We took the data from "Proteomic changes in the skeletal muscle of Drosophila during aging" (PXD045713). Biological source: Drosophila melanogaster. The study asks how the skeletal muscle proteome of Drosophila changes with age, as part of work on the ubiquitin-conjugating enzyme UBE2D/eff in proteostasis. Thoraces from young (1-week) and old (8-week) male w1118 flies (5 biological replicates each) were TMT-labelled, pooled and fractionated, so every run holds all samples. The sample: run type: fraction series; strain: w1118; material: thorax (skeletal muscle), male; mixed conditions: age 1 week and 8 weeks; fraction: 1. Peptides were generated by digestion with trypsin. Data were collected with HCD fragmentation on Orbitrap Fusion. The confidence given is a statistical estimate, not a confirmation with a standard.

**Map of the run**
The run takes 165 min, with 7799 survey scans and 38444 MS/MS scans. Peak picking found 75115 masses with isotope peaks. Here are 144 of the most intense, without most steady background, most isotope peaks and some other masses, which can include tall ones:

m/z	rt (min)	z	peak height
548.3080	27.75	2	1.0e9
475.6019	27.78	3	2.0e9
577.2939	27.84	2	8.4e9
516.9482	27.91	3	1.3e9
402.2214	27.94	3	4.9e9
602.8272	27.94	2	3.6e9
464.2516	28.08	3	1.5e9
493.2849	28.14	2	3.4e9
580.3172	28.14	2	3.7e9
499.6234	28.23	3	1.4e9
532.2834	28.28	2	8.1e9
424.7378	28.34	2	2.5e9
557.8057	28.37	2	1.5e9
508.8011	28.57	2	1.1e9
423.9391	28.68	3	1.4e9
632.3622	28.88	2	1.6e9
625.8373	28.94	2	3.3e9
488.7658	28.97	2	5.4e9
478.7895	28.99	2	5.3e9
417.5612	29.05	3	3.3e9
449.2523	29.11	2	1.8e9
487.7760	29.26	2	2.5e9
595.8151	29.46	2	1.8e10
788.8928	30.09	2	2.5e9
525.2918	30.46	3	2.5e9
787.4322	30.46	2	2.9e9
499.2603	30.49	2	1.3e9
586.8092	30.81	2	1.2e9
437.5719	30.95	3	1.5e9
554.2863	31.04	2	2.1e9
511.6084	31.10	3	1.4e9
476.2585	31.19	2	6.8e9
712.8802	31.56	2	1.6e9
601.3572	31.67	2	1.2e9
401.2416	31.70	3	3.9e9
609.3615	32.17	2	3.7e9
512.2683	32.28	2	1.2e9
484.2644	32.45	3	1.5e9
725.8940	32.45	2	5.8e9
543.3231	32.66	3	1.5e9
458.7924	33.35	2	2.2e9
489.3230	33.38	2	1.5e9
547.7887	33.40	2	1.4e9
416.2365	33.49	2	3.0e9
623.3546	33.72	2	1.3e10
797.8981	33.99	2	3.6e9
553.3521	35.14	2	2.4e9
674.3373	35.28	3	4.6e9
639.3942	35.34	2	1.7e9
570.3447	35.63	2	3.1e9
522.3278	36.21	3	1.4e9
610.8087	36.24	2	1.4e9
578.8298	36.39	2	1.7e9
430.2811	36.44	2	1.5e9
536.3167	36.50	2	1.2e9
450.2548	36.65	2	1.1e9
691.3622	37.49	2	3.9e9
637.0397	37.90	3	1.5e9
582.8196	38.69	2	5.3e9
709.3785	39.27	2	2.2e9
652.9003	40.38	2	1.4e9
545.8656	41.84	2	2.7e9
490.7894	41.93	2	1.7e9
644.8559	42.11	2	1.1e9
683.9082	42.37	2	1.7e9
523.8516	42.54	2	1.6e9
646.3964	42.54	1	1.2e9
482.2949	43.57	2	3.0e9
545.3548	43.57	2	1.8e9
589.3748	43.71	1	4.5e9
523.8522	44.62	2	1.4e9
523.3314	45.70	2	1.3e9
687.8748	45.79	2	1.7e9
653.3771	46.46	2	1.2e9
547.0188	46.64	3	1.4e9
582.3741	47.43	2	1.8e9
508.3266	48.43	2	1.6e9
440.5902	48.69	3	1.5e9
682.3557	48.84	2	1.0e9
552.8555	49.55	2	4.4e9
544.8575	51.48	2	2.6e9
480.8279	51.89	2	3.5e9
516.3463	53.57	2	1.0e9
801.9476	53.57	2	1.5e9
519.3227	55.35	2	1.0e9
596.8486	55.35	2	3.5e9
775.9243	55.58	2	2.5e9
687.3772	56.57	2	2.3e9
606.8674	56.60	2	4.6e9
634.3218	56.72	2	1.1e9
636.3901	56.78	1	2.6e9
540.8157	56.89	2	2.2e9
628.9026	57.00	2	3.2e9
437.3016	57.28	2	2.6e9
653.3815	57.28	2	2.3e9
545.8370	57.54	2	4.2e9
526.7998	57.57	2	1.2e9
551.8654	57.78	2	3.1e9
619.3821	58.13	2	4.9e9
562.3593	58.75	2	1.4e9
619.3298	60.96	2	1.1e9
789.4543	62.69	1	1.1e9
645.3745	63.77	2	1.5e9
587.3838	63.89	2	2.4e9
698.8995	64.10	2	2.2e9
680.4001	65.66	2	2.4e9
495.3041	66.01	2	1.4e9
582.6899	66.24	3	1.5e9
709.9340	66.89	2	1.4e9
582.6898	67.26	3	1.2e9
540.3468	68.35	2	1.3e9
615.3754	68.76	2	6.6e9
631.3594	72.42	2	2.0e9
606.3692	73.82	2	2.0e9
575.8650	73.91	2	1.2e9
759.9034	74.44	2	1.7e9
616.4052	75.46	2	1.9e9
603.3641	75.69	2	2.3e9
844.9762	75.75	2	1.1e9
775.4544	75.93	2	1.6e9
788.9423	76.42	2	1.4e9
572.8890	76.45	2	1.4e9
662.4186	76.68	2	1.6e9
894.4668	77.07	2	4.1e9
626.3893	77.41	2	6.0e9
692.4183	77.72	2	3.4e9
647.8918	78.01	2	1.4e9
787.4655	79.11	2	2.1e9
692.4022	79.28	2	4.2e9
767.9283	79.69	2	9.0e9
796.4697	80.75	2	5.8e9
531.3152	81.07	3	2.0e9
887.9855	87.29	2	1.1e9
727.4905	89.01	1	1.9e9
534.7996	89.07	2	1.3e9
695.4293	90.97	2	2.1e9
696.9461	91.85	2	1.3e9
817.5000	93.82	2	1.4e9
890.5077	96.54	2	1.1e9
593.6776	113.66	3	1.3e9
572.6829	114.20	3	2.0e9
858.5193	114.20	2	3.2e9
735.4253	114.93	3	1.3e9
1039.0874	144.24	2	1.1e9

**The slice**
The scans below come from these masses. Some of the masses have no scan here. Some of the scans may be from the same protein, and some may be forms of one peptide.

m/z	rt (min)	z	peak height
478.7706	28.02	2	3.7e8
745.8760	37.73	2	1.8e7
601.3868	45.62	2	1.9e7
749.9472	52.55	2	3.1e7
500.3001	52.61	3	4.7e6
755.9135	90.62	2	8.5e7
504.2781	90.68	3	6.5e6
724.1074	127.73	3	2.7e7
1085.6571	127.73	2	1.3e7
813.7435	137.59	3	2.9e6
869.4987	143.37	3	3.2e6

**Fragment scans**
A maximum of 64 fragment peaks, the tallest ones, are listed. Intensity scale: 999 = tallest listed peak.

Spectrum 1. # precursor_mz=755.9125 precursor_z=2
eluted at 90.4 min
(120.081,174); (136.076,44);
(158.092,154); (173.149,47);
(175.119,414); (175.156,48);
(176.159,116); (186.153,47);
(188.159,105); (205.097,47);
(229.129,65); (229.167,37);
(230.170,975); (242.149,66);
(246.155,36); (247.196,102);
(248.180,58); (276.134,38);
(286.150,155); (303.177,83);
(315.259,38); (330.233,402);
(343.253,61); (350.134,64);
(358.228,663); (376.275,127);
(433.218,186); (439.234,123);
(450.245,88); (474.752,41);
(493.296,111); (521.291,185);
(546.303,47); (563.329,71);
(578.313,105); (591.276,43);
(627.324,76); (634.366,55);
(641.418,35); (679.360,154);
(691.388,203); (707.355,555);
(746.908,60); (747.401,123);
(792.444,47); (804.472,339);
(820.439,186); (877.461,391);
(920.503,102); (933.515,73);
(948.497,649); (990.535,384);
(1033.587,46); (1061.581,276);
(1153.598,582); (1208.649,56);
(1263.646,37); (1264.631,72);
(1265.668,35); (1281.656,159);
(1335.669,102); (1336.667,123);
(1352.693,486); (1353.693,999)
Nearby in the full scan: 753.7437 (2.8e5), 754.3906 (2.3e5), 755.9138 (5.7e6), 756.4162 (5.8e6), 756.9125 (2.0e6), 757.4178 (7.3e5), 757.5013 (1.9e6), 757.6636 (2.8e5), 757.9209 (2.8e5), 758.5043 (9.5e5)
Call: (tmt)-QYGEIGALFGAR
Confidence: near certain, 99%
Protein: Rhythmically expressed gene 2 protein (Reg-2, Q94915)
Annotation:
(120.081,174) (imm. F); (136.076,44) (imm. Y);
(158.092,154) (y1-NH3); (173.149,47) (none);
(175.119,414) (y1); (175.156,48) (none);
(176.159,116) (none); (186.153,47) (none);
(188.159,105) (none); (205.097,47) (FG internal);
(229.129,65) (y2-NH3); (229.167,37) (none);
(230.170,975) (whole tag); (242.149,66) (IGA internal);
(246.155,36) (y2); (247.196,102) (none);
(248.180,58) (none); (276.134,38) (FGA internal);
(286.150,155) (y3-NH3); (303.177,83) (y3);
(315.259,38) (none); (330.233,402) (a1);
(343.253,61) (none); (350.134,64) (YGE internal);
(358.228,663) (b1); (376.275,127) (none);
(433.218,186) (y4-NH3); (439.234,123) (none);
(450.245,88) (y4); (474.752,41) (none);
(493.296,111) (a2); (521.291,185) (b2);
(546.303,47) (y5-NH3); (563.329,71) (y5);
(578.313,105) (b3); (591.276,43) (none);
(627.324,76) (none); (634.366,55) (y6);
(641.418,35) (none); (679.360,154) (a4);
(691.388,203) (y7); (707.355,555) (b4);
(746.908,60) (prec-H2O²⁺); (747.401,123) (prec-NH3²⁺);
(792.444,47) (a5); (804.472,339) (y8);
(820.439,186) (b5); (877.461,391) (b6);
(920.503,102) (a7); (933.515,73) (y9);
(948.497,649) (b7); (990.535,384) (y10);
(1033.587,46) (a8); (1061.581,276) (b8);
(1153.598,582) (y11); (1208.649,56) (b9);
(1263.646,37) (none); (1264.631,72) (none);
(1265.668,35) (b10); (1281.656,159) (none);
(1335.669,102) (none); (1336.667,123) (none);
(1352.693,486) (none); (1353.693,999) (none)

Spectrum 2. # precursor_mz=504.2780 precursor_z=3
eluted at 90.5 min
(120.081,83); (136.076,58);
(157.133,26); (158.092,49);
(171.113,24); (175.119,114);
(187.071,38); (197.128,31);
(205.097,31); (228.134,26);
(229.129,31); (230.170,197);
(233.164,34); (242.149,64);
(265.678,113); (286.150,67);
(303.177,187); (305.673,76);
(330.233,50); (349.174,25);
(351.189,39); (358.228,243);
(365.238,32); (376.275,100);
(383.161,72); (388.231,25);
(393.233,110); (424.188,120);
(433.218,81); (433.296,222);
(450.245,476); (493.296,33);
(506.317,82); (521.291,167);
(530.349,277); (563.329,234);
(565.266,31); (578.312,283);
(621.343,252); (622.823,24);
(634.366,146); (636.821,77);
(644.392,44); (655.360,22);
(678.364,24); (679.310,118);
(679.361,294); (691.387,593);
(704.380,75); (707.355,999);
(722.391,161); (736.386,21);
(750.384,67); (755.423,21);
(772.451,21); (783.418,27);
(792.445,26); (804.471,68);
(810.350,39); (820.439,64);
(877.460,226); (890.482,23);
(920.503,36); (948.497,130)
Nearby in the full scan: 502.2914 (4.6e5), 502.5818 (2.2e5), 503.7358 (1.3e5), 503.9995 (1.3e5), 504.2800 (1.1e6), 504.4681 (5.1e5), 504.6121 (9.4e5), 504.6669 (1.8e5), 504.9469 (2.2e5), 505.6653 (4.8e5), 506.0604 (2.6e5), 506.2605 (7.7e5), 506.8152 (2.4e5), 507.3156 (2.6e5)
Same neutral mass as scan 1, in a different charge state and at about the same time. Recurring here: scan 1's b7, y1, y3, y4, y5, y6, y7 and y8.
Call: (tmt)-QYGEIGALFGAR
Confidence: near certain, 99%
Protein: Rhythmically expressed gene 2 protein (Reg-2, Q94915)
Annotation:
(120.081,83) (imm. F); (136.076,58) (imm. Y);
(157.133,26) (none); (158.092,49) (y1-NH3);
(171.113,24) (IG internal); (175.119,114) (y1);
(187.071,38) (GE internal); (197.128,31) (none);
(205.097,31) (FG internal); (228.134,26) (none);
(229.129,31) (y2-NH3); (230.170,197) (whole tag);
(233.164,34) (none); (242.149,64) (IGA internal);
(265.678,113) (none); (286.150,67) (y3-NH3);
(303.177,187) (y3); (305.673,76) (none);
(330.233,50) (a1); (349.174,25) (none);
(351.189,39) (none); (358.228,243) (b1);
(365.238,32) (none); (376.275,100) (none);
(383.161,72) (none); (388.231,25) (none);
(393.233,110) (none); (424.188,120) (none);
(433.218,81) (y4-NH3); (433.296,222) (none);
(450.245,476) (y4); (493.296,33) (a2);
(506.317,82) (none); (521.291,167) (b2);
(530.349,277) (none); (563.329,234) (y5);
(565.266,31) (none); (578.312,283) (b3);
(621.343,252) (none); (622.823,24) (none);
(634.366,146) (y6); (636.821,77) (none);
(644.392,44) (none); (655.360,22) (none);
(678.364,24) (none); (679.310,118) (none);
(679.361,294) (a4); (691.387,593) (y7);
(704.380,75) (none); (707.355,999) (b4);
(722.391,161) (none); (736.386,21) (none);
(750.384,67) (none); (755.423,21) (none);
(772.451,21) (none); (783.418,27) (none);
(792.445,26) (a5); (804.471,68) (y8);
(810.350,39) (none); (820.439,64) (b5);
(877.460,226) (b6); (890.482,23) (none);
(920.503,36) (a7); (948.497,130) (b7)

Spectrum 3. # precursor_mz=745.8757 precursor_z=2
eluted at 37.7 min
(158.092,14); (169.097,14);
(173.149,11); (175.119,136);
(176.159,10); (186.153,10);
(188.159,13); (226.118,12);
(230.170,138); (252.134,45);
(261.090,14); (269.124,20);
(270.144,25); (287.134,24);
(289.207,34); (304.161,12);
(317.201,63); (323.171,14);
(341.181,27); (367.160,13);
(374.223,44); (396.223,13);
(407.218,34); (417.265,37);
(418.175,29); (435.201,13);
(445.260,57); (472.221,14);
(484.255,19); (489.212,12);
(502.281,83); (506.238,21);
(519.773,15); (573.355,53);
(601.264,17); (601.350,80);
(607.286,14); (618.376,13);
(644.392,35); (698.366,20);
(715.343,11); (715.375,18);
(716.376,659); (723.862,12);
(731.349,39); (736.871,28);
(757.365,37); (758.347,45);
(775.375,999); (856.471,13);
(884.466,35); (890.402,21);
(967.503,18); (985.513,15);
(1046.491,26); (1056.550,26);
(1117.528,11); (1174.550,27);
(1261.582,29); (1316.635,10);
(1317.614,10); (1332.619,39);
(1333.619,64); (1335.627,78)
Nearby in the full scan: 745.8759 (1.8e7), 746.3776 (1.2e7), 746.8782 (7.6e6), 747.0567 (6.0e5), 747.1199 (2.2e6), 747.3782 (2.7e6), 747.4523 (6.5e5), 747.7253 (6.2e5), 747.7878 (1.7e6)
Call: (tmt)-SGAGVDPATAMER
Confidence: near certain, 99%
Protein: Uncharacterized protein, isoform F (CG10977, M9PBR6)
Annotation:
(158.092,14) (y1-NH3); (169.097,14) (PA internal);
(173.149,11) (none); (175.119,136) (y1);
(176.159,10) (none); (186.153,10) (none);
(188.159,13) (none); (226.118,12) (none);
(230.170,138) (whole tag); (252.134,45) (PAT-H2O internal);
(261.090,14) (ME internal); (269.124,20) (none);
(270.144,25) (PAT internal); (287.134,24) (y2-NH3);
(289.207,34) (a1); (304.161,12) (y2);
(317.201,63) (b1); (323.171,14) (none);
(341.181,27) (PATA internal); (367.160,13) (none);
(374.223,44) (b2); (396.223,13) (none);
(407.218,34) (none); (417.265,37) (a3);
(418.175,29) (y3-NH3); (435.201,13) (y3);
(445.260,57) (b3); (472.221,14) (PATAM internal);
(484.255,19) (none); (489.212,12) (y4-NH3);
(502.281,83) (b4); (506.238,21) (y4);
(519.773,15) (none); (573.355,53) (a5);
(601.264,17) (PATAME internal); (601.350,80) (b5);
(607.286,14) (y5); (618.376,13) (none);
(644.392,35) (none); (698.366,20) (b6-H2O);
(715.343,11) (none); (715.375,18) (none);
(716.376,659) (b6); (723.862,12) (none);
(731.349,39) (none); (736.871,28) (prec-H2O²⁺);
(757.365,37) (y7-H2O); (758.347,45) (y7-NH3);
(775.375,999) (y7); (856.471,13) (a8);
(884.466,35) (b8); (890.402,21) (y8);
(967.503,18) (b9-H2O); (985.513,15) (b9);
(1046.491,26) (y10); (1056.550,26) (b10);
(1117.528,11) (y11); (1174.550,27) (y12);
(1261.582,29) (none); (1316.635,10) (b12);
(1317.614,10) (none); (1332.619,39) (none);
(1333.619,64) (none); (1335.627,78) (none)

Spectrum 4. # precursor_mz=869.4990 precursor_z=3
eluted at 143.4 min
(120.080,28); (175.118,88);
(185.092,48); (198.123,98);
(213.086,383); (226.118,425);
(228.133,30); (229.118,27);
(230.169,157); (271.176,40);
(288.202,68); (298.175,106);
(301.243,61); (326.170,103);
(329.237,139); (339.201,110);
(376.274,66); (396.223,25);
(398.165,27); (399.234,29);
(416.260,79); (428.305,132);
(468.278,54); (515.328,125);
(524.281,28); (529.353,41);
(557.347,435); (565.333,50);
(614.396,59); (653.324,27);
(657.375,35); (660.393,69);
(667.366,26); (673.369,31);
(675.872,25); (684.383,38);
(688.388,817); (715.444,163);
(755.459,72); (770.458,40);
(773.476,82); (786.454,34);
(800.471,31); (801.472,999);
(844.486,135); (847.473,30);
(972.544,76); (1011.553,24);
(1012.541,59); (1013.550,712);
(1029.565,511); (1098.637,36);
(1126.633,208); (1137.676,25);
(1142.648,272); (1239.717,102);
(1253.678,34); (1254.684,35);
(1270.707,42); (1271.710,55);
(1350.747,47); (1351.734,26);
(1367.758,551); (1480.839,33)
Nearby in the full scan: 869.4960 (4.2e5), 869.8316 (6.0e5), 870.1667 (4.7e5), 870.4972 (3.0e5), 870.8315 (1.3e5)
Call: (tmt)-VVEMLPDILPQLGQETVVQLR
Confidence: near certain, 99%
Protein: Transcription factor BTF3 (uncNacbeta, Q9VPR2)
Annotation:
(120.080,28) (none); (175.118,88) (y1);
(185.092,48) (PD-CO internal); (198.123,98) (PQ-CO internal);
(213.086,383) (PD internal); (226.118,425) (PQ internal);
(228.133,30) (VQ internal); (229.118,27) (VE internal);
(230.169,157) (whole tag); (271.176,40) (y2-NH3);
(288.202,68) (y2); (298.175,106) (none);
(301.243,61) (a1); (326.170,103) (LPD internal);
(329.237,139) (b1); (339.201,110) (LPQ internal);
(376.274,66) (none); (396.223,25) (PQLG internal);
(398.165,27) (none); (399.234,29) (y3-NH3);
(416.260,79) (y3); (428.305,132) (b2);
(468.278,54) (none); (515.328,125) (y4);
(524.281,28) (PQLGQ internal); (529.353,41) (a3);
(557.347,435) (b3); (565.333,50) (none);
(614.396,59) (y5); (653.324,27) (PQLGQE internal);
(657.375,35) (none); (660.393,69) (a4);
(667.366,26) (none); (673.369,31) (none);
(675.872,25) (y12-NH3²⁺); (684.383,38) (y12²⁺);
(688.388,817) (b4); (715.444,163) (y6);
(755.459,72) (none); (770.458,40) (none);
(773.476,82) (a5); (786.454,34) (none);
(800.471,31) (none); (801.472,999) (b5);
(844.486,135) (y7); (847.473,30) (none);
(972.544,76) (y8); (1011.553,24) (y9-H2O);
(1012.541,59) (y9-NH3); (1013.550,712) (b7);
(1029.565,511) (y9); (1098.637,36) (a8);
(1126.633,208) (b8); (1137.676,25) (none);
(1142.648,272) (y10); (1239.717,102) (b9);
(1253.678,34) (y11-NH3); (1254.684,35) (y11-NH3 isotope);
(1270.707,42) (y11); (1271.710,55) (y11 isotope);
(1350.747,47) (none); (1351.734,26) (none);
(1367.758,551) (y12); (1480.839,33) (y13)

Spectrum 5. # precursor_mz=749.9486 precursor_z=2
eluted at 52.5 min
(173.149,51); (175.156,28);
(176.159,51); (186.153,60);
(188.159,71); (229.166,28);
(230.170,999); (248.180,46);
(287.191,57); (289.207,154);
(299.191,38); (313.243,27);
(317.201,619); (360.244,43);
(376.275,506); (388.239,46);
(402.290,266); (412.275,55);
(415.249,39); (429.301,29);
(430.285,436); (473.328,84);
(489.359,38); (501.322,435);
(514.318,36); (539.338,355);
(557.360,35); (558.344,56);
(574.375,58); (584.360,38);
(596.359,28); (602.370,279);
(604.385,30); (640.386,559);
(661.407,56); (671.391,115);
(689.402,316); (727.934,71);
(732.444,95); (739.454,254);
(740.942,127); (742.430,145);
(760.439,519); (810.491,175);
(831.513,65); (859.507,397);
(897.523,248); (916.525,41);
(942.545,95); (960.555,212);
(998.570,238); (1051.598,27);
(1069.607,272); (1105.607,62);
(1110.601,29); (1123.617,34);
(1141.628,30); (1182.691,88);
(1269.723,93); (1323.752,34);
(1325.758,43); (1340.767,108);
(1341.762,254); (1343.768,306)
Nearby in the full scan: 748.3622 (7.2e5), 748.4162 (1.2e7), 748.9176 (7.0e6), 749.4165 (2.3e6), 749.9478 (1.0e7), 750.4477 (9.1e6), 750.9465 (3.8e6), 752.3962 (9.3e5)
Call: (tmt)-SIATSAVTYK(tmt)
Confidence: near certain, 99%
Protein: Uncharacterized protein, isoform F (CG10977, M9PBR6)
Annotation:
(173.149,51) (none); (175.156,28) (none);
(176.159,51) (none); (186.153,60) (none);
(188.159,71) (none); (229.166,28) (none);
(230.170,999) (whole tag); (248.180,46) (none);
(287.191,57) (none); (289.207,154) (a1);
(299.191,38) (none); (313.243,27) (none);
(317.201,619) (b1); (360.244,43) (none);
(376.275,506) (y1); (388.239,46) (none);
(402.290,266) (a2); (412.275,55) (b2-H2O);
(415.249,39) (none); (429.301,29) (none);
(430.285,436) (b2); (473.328,84) (a3);
(489.359,38) (none); (501.322,435) (b3);
(514.318,36) (none); (539.338,355) (y2);
(557.360,35) (none); (558.344,56) (none);
(574.375,58) (a4); (584.360,38) (b4-H2O);
(596.359,28) (none); (602.370,279) (b4);
(604.385,30) (none); (640.386,559) (y3);
(661.407,56) (a5); (671.391,115) (b5-H2O);
(689.402,316) (b5); (727.934,71) (none);
(732.444,95) (a6); (739.454,254) (y4);
(740.942,127) (prec-H2O²⁺); (742.430,145) (b6-H2O);
(760.439,519) (b6); (810.491,175) (y5);
(831.513,65) (a7); (859.507,397) (b7);
(897.523,248) (y6); (916.525,41) (none);
(942.545,95) (b8-H2O); (960.555,212) (b8);
(998.570,238) (y7); (1051.598,27) (y8-H2O);
(1069.607,272) (y8); (1105.607,62) (b9-H2O);
(1110.601,29) (none); (1123.617,34) (b9);
(1141.628,30) (none); (1182.691,88) (y9);
(1269.723,93) (none); (1323.752,34) (none);
(1325.758,43) (none); (1340.767,108) (none);
(1341.762,254) (none); (1343.768,306) (none)

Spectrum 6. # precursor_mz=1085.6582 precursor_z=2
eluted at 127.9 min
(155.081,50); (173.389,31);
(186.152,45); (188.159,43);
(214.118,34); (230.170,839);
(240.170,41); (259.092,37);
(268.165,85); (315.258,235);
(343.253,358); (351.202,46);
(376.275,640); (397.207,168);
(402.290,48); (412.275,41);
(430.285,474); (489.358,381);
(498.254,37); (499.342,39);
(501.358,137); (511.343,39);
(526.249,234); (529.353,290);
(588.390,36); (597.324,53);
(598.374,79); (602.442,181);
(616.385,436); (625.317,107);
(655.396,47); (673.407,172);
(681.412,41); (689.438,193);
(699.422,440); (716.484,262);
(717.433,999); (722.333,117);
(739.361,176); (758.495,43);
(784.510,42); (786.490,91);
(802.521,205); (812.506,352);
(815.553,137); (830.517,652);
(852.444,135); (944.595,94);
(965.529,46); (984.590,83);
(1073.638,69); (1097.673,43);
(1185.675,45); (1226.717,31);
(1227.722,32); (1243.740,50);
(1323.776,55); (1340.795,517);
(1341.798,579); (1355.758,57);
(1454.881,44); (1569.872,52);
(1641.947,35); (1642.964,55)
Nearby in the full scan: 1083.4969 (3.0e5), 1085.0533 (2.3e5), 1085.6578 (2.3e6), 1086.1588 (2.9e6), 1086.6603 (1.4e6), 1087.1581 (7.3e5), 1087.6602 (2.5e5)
Call: (tmt)-LSVSTIPGIEEVNIIK(tmt)
Confidence: near certain, 99%
Protein: Transcription factor BTF3 (uncNacbeta, Q9VPR2)
Annotation:
(155.081,50) (PG internal); (173.389,31) (none);
(186.152,45) (none); (188.159,43) (none);
(214.118,34) (VN internal); (230.170,839) (whole tag);
(240.170,41) (none); (259.092,37) (EE internal);
(268.165,85) (IPG internal); (315.258,235) (a1);
(343.253,358) (b1); (351.202,46) (none);
(376.275,640) (y1); (397.207,168) (PGIE internal);
(402.290,48) (a2); (412.275,41) (b2-H2O);
(430.285,474) (b2); (489.358,381) (y2);
(498.254,37) (none); (499.342,39) (none);
(501.358,137) (a3); (511.343,39) (b3-H2O);
(526.249,234) (PGIEE internal); (529.353,290) (b3);
(588.390,36) (a4); (597.324,53) (none);
(598.374,79) (b4-H2O); (602.442,181) (y3);
(616.385,436) (b4); (625.317,107) (PGIEEV internal);
(655.396,47) (none); (673.407,172) (none);
(681.412,41) (none); (689.438,193) (a5);
(699.422,440) (b5-H2O); (716.484,262) (y4);
(717.433,999) (b5); (722.333,117) (none);
(739.361,176) (none); (758.495,43) (none);
(784.510,42) (none); (786.490,91) (none);
(802.521,205) (a6); (812.506,352) (b6-H2O);
(815.553,137) (y5); (830.517,652) (b6);
(852.444,135) (none); (944.595,94) (y6);
(965.529,46) (none); (984.590,83) (b8);
(1073.638,69) (y7); (1097.673,43) (b9);
(1185.675,45) (none); (1226.717,31) (b10);
(1227.722,32) (b10 isotope); (1243.740,50) (y9);
(1323.776,55) (y10-NH3); (1340.795,517) (y10);
(1341.798,579) (y10 isotope); (1355.758,57) (b11);
(1454.881,44) (none); (1569.872,52) (none);
(1641.947,35) (y13); (1642.964,55) (y13 isotope)

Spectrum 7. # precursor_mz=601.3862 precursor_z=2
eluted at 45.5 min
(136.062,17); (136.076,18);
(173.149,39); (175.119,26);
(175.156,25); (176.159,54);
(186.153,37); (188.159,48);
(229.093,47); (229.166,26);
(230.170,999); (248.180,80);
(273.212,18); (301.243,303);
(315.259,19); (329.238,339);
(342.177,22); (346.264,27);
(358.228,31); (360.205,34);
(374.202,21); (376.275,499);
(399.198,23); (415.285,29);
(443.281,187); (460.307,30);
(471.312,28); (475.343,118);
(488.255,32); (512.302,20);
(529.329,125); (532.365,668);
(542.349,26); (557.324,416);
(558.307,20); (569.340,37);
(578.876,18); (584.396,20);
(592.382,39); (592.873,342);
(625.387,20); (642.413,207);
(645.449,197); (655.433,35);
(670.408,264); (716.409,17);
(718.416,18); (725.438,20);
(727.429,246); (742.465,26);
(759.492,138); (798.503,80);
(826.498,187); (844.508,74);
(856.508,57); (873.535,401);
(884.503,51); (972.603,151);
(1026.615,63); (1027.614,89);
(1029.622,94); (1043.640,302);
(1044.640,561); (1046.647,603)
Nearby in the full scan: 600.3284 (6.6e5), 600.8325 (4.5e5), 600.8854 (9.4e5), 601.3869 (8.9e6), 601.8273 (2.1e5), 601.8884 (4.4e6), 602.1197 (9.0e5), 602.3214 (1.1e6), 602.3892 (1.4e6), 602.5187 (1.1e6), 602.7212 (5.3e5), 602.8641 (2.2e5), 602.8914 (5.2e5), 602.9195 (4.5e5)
Call: (tmt)-VNNIGVK(tmt)
Confidence: near certain, 99%
Protein: Mitoguardin (Miga, Q9W3F7)
Annotation:
(136.062,17) (none); (136.076,18) (none);
(173.149,39) (none); (175.119,26) (none);
(175.156,25) (none); (176.159,54) (none);
(186.153,37) (none); (188.159,48) (none);
(229.093,47) (NN internal); (229.166,26) (none);
(230.170,999) (whole tag); (248.180,80) (none);
(273.212,18) (none); (301.243,303) (a1);
(315.259,19) (none); (329.238,339) (b1);
(342.177,22) (NNI internal); (346.264,27) (none);
(358.228,31) (none); (360.205,34) (none);
(374.202,21) (none); (376.275,499) (y1);
(399.198,23) (NNIG internal); (415.285,29) (a2);
(443.281,187) (b2); (460.307,30) (none);
(471.312,28) (none); (475.343,118) (y2);
(488.255,32) (none); (512.302,20) (none);
(529.329,125) (a3); (532.365,668) (y3);
(542.349,26) (none); (557.324,416) (b3);
(558.307,20) (none); (569.340,37) (none);
(578.876,18) (none); (584.396,20) (none);
(592.382,39) (prec-H2O²⁺); (592.873,342) (prec-NH3²⁺);
(625.387,20) (none); (642.413,207) (a4);
(645.449,197) (y4); (655.433,35) (none);
(670.408,264) (b4); (716.409,17) (none);
(718.416,18) (none); (725.438,20) (none);
(727.429,246) (b5); (742.465,26) (y5-NH3);
(759.492,138) (y5); (798.503,80) (a6);
(826.498,187) (b6); (844.508,74) (none);
(856.508,57) (y6-NH3); (873.535,401) (y6);
(884.503,51) (none); (972.603,151) (none);
(1026.615,63) (none); (1027.614,89) (none);
(1029.622,94) (none); (1043.640,302) (none);
(1044.640,561) (none); (1046.647,603) (none)

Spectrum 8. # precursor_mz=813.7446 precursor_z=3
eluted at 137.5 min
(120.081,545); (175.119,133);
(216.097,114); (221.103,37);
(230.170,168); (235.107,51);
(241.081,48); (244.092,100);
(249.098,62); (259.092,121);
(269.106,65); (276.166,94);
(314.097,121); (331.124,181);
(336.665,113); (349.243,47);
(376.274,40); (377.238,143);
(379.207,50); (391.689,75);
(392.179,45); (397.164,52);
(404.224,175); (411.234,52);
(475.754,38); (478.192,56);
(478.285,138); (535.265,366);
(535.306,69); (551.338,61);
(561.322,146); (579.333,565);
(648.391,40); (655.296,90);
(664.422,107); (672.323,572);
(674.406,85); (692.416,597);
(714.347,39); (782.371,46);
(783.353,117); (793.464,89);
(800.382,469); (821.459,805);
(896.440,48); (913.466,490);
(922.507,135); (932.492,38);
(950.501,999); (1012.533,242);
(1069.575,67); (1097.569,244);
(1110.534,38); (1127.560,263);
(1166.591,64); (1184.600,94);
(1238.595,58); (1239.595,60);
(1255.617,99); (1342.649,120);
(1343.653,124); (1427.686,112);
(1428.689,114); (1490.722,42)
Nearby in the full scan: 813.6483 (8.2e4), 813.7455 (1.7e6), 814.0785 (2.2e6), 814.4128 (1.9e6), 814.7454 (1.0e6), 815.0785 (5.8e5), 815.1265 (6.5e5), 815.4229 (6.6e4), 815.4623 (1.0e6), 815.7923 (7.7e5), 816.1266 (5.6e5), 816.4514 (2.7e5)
Call: (tmt)-FTTIEEFSQDVLQHMQTR
Confidence: near certain, 99%
Protein: Mitoguardin (Miga, Q9W3F7)
Annotation:
(120.081,545) (imm. F); (175.119,133) (y1);
(216.097,114) (SQ internal); (221.103,37) (none);
(230.170,168) (whole tag); (235.107,51) (FS internal);
(241.081,48) (EE-H2O internal); (244.092,100) (QD internal);
(249.098,62) (none); (259.092,121) (EE internal);
(269.106,65) (HM internal); (276.166,94) (y2);
(314.097,121) (none); (331.124,181) (SQD internal);
(336.665,113) (y5²⁺); (349.243,47) (a1);
(376.274,40) (none); (377.238,143) (b1);
(379.207,50) (LQH internal); (391.689,75) (y6-H2O²⁺);
(392.179,45) (y6-NH3²⁺); (397.164,52) (QHM internal);
(404.224,175) (y3); (411.234,52) (none);
(475.754,38) (none); (478.192,56) (FSQD internal);
(478.285,138) (b2); (535.265,366) (y4);
(535.306,69) (none); (551.338,61) (a3);
(561.322,146) (b3-H2O); (579.333,565) (b3);
(648.391,40) (none); (655.296,90) (y5-NH3);
(664.422,107) (a4); (672.323,572) (y5);
(674.406,85) (b4-H2O); (692.416,597) (b4);
(714.347,39) (none); (782.371,46) (y6-H2O);
(783.353,117) (y6-NH3); (793.464,89) (a5);
(800.382,469) (y6); (821.459,805) (b5);
(896.440,48) (y7-NH3); (913.466,490) (y7);
(922.507,135) (a6); (932.492,38) (b6-H2O);
(950.501,999) (b6); (1012.533,242) (y8);
(1069.575,67) (a7); (1097.569,244) (b7);
(1110.534,38) (y9-NH3); (1127.560,263) (y9);
(1166.591,64) (b8-H2O); (1184.600,94) (b8);
(1238.595,58) (y10-NH3); (1239.595,60) (y10-NH3 isotope);
(1255.617,99) (y10); (1342.649,120) (y11);
(1343.653,124) (y11 isotope); (1427.686,112) (b10);
(1428.689,114) (b10 isotope); (1490.722,42) (none)

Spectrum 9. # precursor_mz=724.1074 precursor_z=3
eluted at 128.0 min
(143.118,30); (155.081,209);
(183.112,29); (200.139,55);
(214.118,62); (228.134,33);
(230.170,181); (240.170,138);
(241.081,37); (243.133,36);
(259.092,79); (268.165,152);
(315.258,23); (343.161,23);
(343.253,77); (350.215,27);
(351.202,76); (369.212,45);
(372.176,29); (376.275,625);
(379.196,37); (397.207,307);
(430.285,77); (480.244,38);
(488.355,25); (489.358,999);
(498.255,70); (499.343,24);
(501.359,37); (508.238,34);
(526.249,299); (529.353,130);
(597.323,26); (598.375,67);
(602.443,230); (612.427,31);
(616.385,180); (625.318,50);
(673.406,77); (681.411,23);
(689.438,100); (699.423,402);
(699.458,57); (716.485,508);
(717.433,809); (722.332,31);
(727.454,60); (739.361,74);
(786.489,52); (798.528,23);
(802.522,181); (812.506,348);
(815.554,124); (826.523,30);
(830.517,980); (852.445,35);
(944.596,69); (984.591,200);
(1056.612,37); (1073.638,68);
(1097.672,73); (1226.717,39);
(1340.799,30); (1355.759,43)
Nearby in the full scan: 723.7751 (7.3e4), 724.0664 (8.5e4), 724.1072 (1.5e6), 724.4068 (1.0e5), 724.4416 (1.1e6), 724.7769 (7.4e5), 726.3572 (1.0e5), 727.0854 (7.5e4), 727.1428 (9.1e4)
The same neutral mass as scan 6, in a different charge state and at about the same time. Shared peaks include that scan's y1, y2, y3, y4, y5, y6, y7 and y10.
Call: (tmt)-LSVSTIPGIEEVNIIK(tmt)
Confidence: near certain, 99%
Protein: Transcription factor BTF3 (uncNacbeta, Q9VPR2)
Annotation:
(143.118,30) (none); (155.081,209) (PG internal);
(183.112,29) (none); (200.139,55) (NI-CO internal);
(214.118,62) (VN internal); (228.134,33) (NI internal);
(230.170,181) (whole tag); (240.170,138) (none);
(241.081,37) (EE-H2O internal); (243.133,36) (IE internal);
(259.092,79) (EE internal); (268.165,152) (IPG internal);
(315.258,23) (a1); (343.161,23) (EVN internal);
(343.253,77) (b1); (350.215,27) (none);
(351.202,76) (none); (369.212,45) (TIPG internal);
(372.176,29) (IEE internal); (376.275,625) (y1);
(379.196,37) (none); (397.207,307) (PGIE internal);
(430.285,77) (b2); (480.244,38) (none);
(488.355,25) (none); (489.358,999) (y2);
(498.255,70) (none); (499.343,24) (none);
(501.359,37) (a3); (508.238,34) (none);
(526.249,299) (PGIEE internal); (529.353,130) (b3);
(597.323,26) (none); (598.375,67) (b4-H2O);
(602.443,230) (y3); (612.427,31) (none);
(616.385,180) (b4); (625.318,50) (PGIEEV internal);
(673.406,77) (none); (681.411,23) (none);
(689.438,100) (a5); (699.423,402) (b5-H2O);
(699.458,57) (y4-NH3); (716.485,508) (y4);
(717.433,809) (b5); (722.332,31) (none);
(727.454,60) (none); (739.361,74) (none);
(786.489,52) (none); (798.528,23) (y5-NH3);
(802.522,181) (a6); (812.506,348) (b6-H2O);
(815.554,124) (y5); (826.523,30) (none);
(830.517,980) (b6); (852.445,35) (none);
(944.596,69) (y6); (984.591,200) (b8);
(1056.612,37) (y7-NH3); (1073.638,68) (y7);
(1097.672,73) (b9); (1226.717,39) (b10);
(1340.799,30) (y10); (1355.759,43) (b11)

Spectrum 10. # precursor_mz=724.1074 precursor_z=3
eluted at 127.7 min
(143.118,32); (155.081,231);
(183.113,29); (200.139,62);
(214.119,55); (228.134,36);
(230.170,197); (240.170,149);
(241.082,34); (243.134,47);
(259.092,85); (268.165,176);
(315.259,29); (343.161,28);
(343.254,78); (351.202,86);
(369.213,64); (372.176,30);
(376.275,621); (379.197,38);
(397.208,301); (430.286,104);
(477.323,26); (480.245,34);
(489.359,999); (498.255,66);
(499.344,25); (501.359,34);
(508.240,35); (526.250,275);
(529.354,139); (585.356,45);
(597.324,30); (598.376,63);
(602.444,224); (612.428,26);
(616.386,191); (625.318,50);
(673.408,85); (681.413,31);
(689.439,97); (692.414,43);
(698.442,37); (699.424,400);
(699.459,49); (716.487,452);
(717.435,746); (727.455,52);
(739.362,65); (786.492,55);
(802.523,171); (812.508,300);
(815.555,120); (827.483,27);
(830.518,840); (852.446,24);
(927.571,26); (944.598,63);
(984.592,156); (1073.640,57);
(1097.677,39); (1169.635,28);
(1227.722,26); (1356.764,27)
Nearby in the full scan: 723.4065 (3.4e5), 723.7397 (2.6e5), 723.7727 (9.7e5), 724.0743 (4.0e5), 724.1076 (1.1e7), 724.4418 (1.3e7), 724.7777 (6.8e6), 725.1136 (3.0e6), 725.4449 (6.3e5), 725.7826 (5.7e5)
The same precursor as scan 9 and at about the same time. The peaks in common include that scan's b9, y1, y2, y3, y4, y5, y6 and y7.
Call: (tmt)-LSVSTIPGIEEVNIIK(tmt)
Confidence: near certain, 99%
Protein: Transcription factor BTF3 (uncNacbeta, Q9VPR2)
Annotation:
(143.118,32) (none); (155.081,231) (PG internal);
(183.113,29) (none); (200.139,62) (NI-CO internal);
(214.119,55) (VN internal); (228.134,36) (NI internal);
(230.170,197) (whole tag); (240.170,149) (none);
(241.082,34) (EE-H2O internal); (243.134,47) (IE internal);
(259.092,85) (EE internal); (268.165,176) (IPG internal);
(315.259,29) (a1); (343.161,28) (EVN internal);
(343.254,78) (b1); (351.202,86) (none);
(369.213,64) (TIPG internal); (372.176,30) (IEE internal);
(376.275,621) (y1); (379.197,38) (none);
(397.208,301) (PGIE internal); (430.286,104) (b2);
(477.323,26) (none); (480.245,34) (none);
(489.359,999) (y2); (498.255,66) (none);
(499.344,25) (none); (501.359,34) (a3);
(508.240,35) (none); (526.250,275) (PGIEE internal);
(529.354,139) (b3); (585.356,45) (y8-NH3²⁺);
(597.324,30) (none); (598.376,63) (b4-H2O);
(602.444,224) (y3); (612.428,26) (none);
(616.386,191) (b4); (625.318,50) (PGIEEV internal);
(673.408,85) (none); (681.413,31) (none);
(689.439,97) (a5); (692.414,43) (none);
(698.442,37) (none); (699.424,400) (b5-H2O);
(699.459,49) (y4-NH3); (716.487,452) (y4);
(717.435,746) (b5); (727.455,52) (none);
(739.362,65) (none); (786.492,55) (none);
(802.523,171) (a6); (812.508,300) (b6-H2O);
(815.555,120) (y5); (827.483,27) (none);
(830.518,840) (b6); (852.446,24) (none);
(927.571,26) (b7); (944.598,63) (y6);
(984.592,156) (b8); (1073.640,57) (y7);
(1097.677,39) (b9); (1169.635,28) (none);
(1227.722,26) (none); (1356.764,27) (none)
Likely interfering peptide: (tmt)-AQGVLENLDVLVSQTK(tmt) (3+, m/z 724.76): 477.323 (y2); 692.414 (y4); 698.442 (b5); 827.483 (b6); 1169.635 (b9)

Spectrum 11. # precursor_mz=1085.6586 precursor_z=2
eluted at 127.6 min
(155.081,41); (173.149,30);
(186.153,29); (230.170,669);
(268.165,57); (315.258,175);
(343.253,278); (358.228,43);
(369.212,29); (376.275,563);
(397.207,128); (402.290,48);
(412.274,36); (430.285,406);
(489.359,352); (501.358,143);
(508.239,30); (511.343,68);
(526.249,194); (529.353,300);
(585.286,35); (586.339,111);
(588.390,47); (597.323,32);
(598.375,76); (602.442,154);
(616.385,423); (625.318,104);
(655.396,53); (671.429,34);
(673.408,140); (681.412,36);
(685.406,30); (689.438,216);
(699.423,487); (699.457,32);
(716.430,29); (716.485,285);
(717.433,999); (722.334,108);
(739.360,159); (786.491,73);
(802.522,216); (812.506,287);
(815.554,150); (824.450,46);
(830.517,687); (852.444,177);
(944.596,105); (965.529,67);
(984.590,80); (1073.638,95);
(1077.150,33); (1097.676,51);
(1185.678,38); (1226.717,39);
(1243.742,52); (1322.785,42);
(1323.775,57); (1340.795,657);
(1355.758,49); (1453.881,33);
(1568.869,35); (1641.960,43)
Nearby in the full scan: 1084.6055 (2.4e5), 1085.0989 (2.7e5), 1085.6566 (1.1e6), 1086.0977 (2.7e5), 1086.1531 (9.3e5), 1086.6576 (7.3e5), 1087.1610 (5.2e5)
Same precursor as scan 6 and at about the same time. Shared peaks include that scan's y3, y4, y5, y6, y7, y9, y10 and y13.
Call: (tmt)-LSVSTIPGIEEVNIIK(tmt)
Confidence: near certain, 99%
Protein: Transcription factor BTF3 (uncNacbeta, Q9VPR2)
Annotation:
(155.081,41) (PG internal); (173.149,30) (none);
(186.153,29) (none); (230.170,669) (whole tag);
(268.165,57) (IPG internal); (315.258,175) (a1);
(343.253,278) (b1); (358.228,43) (none);
(369.212,29) (TIPG internal); (376.275,563) (y1);
(397.207,128) (PGIE internal); (402.290,48) (a2);
(412.274,36) (b2-H2O); (430.285,406) (b2);
(489.359,352) (y2); (501.358,143) (a3);
(508.239,30) (none); (511.343,68) (b3-H2O);
(526.249,194) (PGIEE internal); (529.353,300) (b3);
(585.286,35) (none); (586.339,111) (none);
(588.390,47) (a4); (597.323,32) (none);
(598.375,76) (b4-H2O); (602.442,154) (y3);
(616.385,423) (b4); (625.318,104) (PGIEEV internal);
(655.396,53) (none); (671.429,34) (none);
(673.408,140) (none); (681.412,36) (none);
(685.406,30) (none); (689.438,216) (a5);
(699.423,487) (b5-H2O); (699.457,32) (y4-NH3);
(716.430,29) (none); (716.485,285) (y4);
(717.433,999) (b5); (722.334,108) (none);
(739.360,159) (none); (786.491,73) (none);
(802.522,216) (a6); (812.506,287) (b6-H2O);
(815.554,150) (y5); (824.450,46) (none);
(830.517,687) (b6); (852.444,177) (none);
(944.596,105) (y6); (965.529,67) (none);
(984.590,80) (b8); (1073.638,95) (y7);
(1077.150,33) (prec-NH3²⁺); (1097.676,51) (b9);
(1185.678,38) (none); (1226.717,39) (b10);
(1243.742,52) (y9); (1322.785,42) (y10-H2O);
(1323.775,57) (y10-NH3); (1340.795,657) (y10);
(1355.758,49) (b11); (1453.881,33) (y11);
(1568.869,35) (b13); (1641.960,43) (y13)

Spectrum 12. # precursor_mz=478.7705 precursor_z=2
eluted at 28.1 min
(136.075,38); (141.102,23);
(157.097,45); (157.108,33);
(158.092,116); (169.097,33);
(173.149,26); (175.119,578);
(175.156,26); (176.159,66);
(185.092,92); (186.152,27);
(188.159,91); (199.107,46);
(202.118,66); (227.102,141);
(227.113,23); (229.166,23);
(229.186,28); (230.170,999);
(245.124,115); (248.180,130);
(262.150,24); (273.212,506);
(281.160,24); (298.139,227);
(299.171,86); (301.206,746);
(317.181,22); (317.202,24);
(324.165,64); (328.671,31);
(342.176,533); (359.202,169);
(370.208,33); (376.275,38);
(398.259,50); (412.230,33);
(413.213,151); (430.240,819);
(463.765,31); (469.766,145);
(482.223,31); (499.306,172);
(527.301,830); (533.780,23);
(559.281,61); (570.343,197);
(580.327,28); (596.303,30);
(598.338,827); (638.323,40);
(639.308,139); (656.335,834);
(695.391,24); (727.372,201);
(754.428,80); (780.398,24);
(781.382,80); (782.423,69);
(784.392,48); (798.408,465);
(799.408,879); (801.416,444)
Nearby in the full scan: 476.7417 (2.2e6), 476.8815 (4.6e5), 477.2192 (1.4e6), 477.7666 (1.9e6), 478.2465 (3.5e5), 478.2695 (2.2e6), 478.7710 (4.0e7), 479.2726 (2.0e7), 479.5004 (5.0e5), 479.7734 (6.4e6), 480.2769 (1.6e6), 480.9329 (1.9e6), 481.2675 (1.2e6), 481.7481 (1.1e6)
Call: (tmt)-APEAPSR
Confidence: near certain, 99%
Protein: Charged multivesicular body protein 5 (Vps60, Q9VVI9)
Annotation:
(136.075,38) (none); (141.102,23) (AP-CO internal);
(157.097,45) (PS-CO internal); (157.108,33) (y1-H2O);
(158.092,116) (y1-NH3); (169.097,33) (AP internal);
(173.149,26) (none); (175.119,578) (y1);
(175.156,26) (none); (176.159,66) (none);
(185.092,92) (PS internal); (186.152,27) (none);
(188.159,91) (none); (199.107,46) (PE-CO internal);
(202.118,66) (none); (227.102,141) (PE internal);
(227.113,23) (none); (229.166,23) (none);
(229.186,28) (none); (230.170,999) (whole tag);
(245.124,115) (y2-NH3); (248.180,130) (none);
(262.150,24) (y2); (273.212,506) (a1);
(281.160,24) (none); (298.139,227) (PEA internal);
(299.171,86) (none); (301.206,746) (b1);
(317.181,22) (none); (317.202,24) (none);
(324.165,64) (none); (328.671,31) (y6²⁺);
(342.176,533) (y3-NH3); (359.202,169) (y3);
(370.208,33) (none); (376.275,38) (none);
(398.259,50) (b2); (412.230,33) (y4-H2O);
(413.213,151) (y4-NH3); (430.240,819) (y4);
(463.765,31) (none); (469.766,145) (prec-H2O²⁺);
(482.223,31) (PEAPS internal); (499.306,172) (a3);
(527.301,830) (b3); (533.780,23) (none);
(559.281,61) (y5); (570.343,197) (a4);
(580.327,28) (b4-H2O); (596.303,30) (none);
(598.338,827) (b4); (638.323,40) (y6-H2O);
(639.308,139) (y6-NH3); (656.335,834) (y6);
(695.391,24) (b5); (727.372,201) (none);
(754.428,80) (a6); (780.398,24) (none);
(781.382,80) (none); (782.423,69) (b6);
(784.392,48) (none); (798.408,465) (none);
(799.408,879) (none); (801.416,444) (none)

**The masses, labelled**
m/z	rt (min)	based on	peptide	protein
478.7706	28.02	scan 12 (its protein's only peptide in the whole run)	(tmt)-APEAPSR	Vps60 (rests on one peptide)
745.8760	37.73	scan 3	(tmt)-SGAGVDPATAMER	Uncharacterized protein, isoform F (M9PBR6)
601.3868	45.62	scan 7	(tmt)-VNNIGVK(tmt)	Miga
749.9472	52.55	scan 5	(tmt)-SIATSAVTYK(tmt)	Uncharacterized protein, isoform F (M9PBR6)
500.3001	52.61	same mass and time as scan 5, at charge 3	(tmt)-SIATSAVTYK(tmt)	Uncharacterized protein, isoform F (M9PBR6)
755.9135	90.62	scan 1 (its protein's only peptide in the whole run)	(tmt)-QYGEIGALFGAR	Reg-2 (rests on one peptide)
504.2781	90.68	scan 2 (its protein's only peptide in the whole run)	(tmt)-QYGEIGALFGAR	Reg-2 (rests on one peptide)
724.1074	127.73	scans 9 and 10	(tmt)-LSVSTIPGIEEVNIIK(tmt)	uncNacbeta
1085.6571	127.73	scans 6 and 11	(tmt)-LSVSTIPGIEEVNIIK(tmt)	uncNacbeta
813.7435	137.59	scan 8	(tmt)-FTTIEEFSQDVLQHMQTR	Miga
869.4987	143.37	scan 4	(tmt)-VVEMLPDILPQLGQETVVQLR	uncNacbeta

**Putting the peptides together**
- Scans 3 and 5: 2 peptides of Uncharacterized protein, isoform F (CG10977, M9PBR6). These scans cover residues 317-326 and 436-448 of its 654 residues.
- Scans 4, 6, 9, 10 and 11: 2 peptides of Transcription factor BTF3 (uncNacbeta, Q9VPR2). These scans cover residues 46-61 and 94-114 of its 795 residues.
- Scans 7 and 8: 2 peptides of Mitoguardin (Miga, Q9W3F7). These scans cover residues 498-522 of its 525 residues.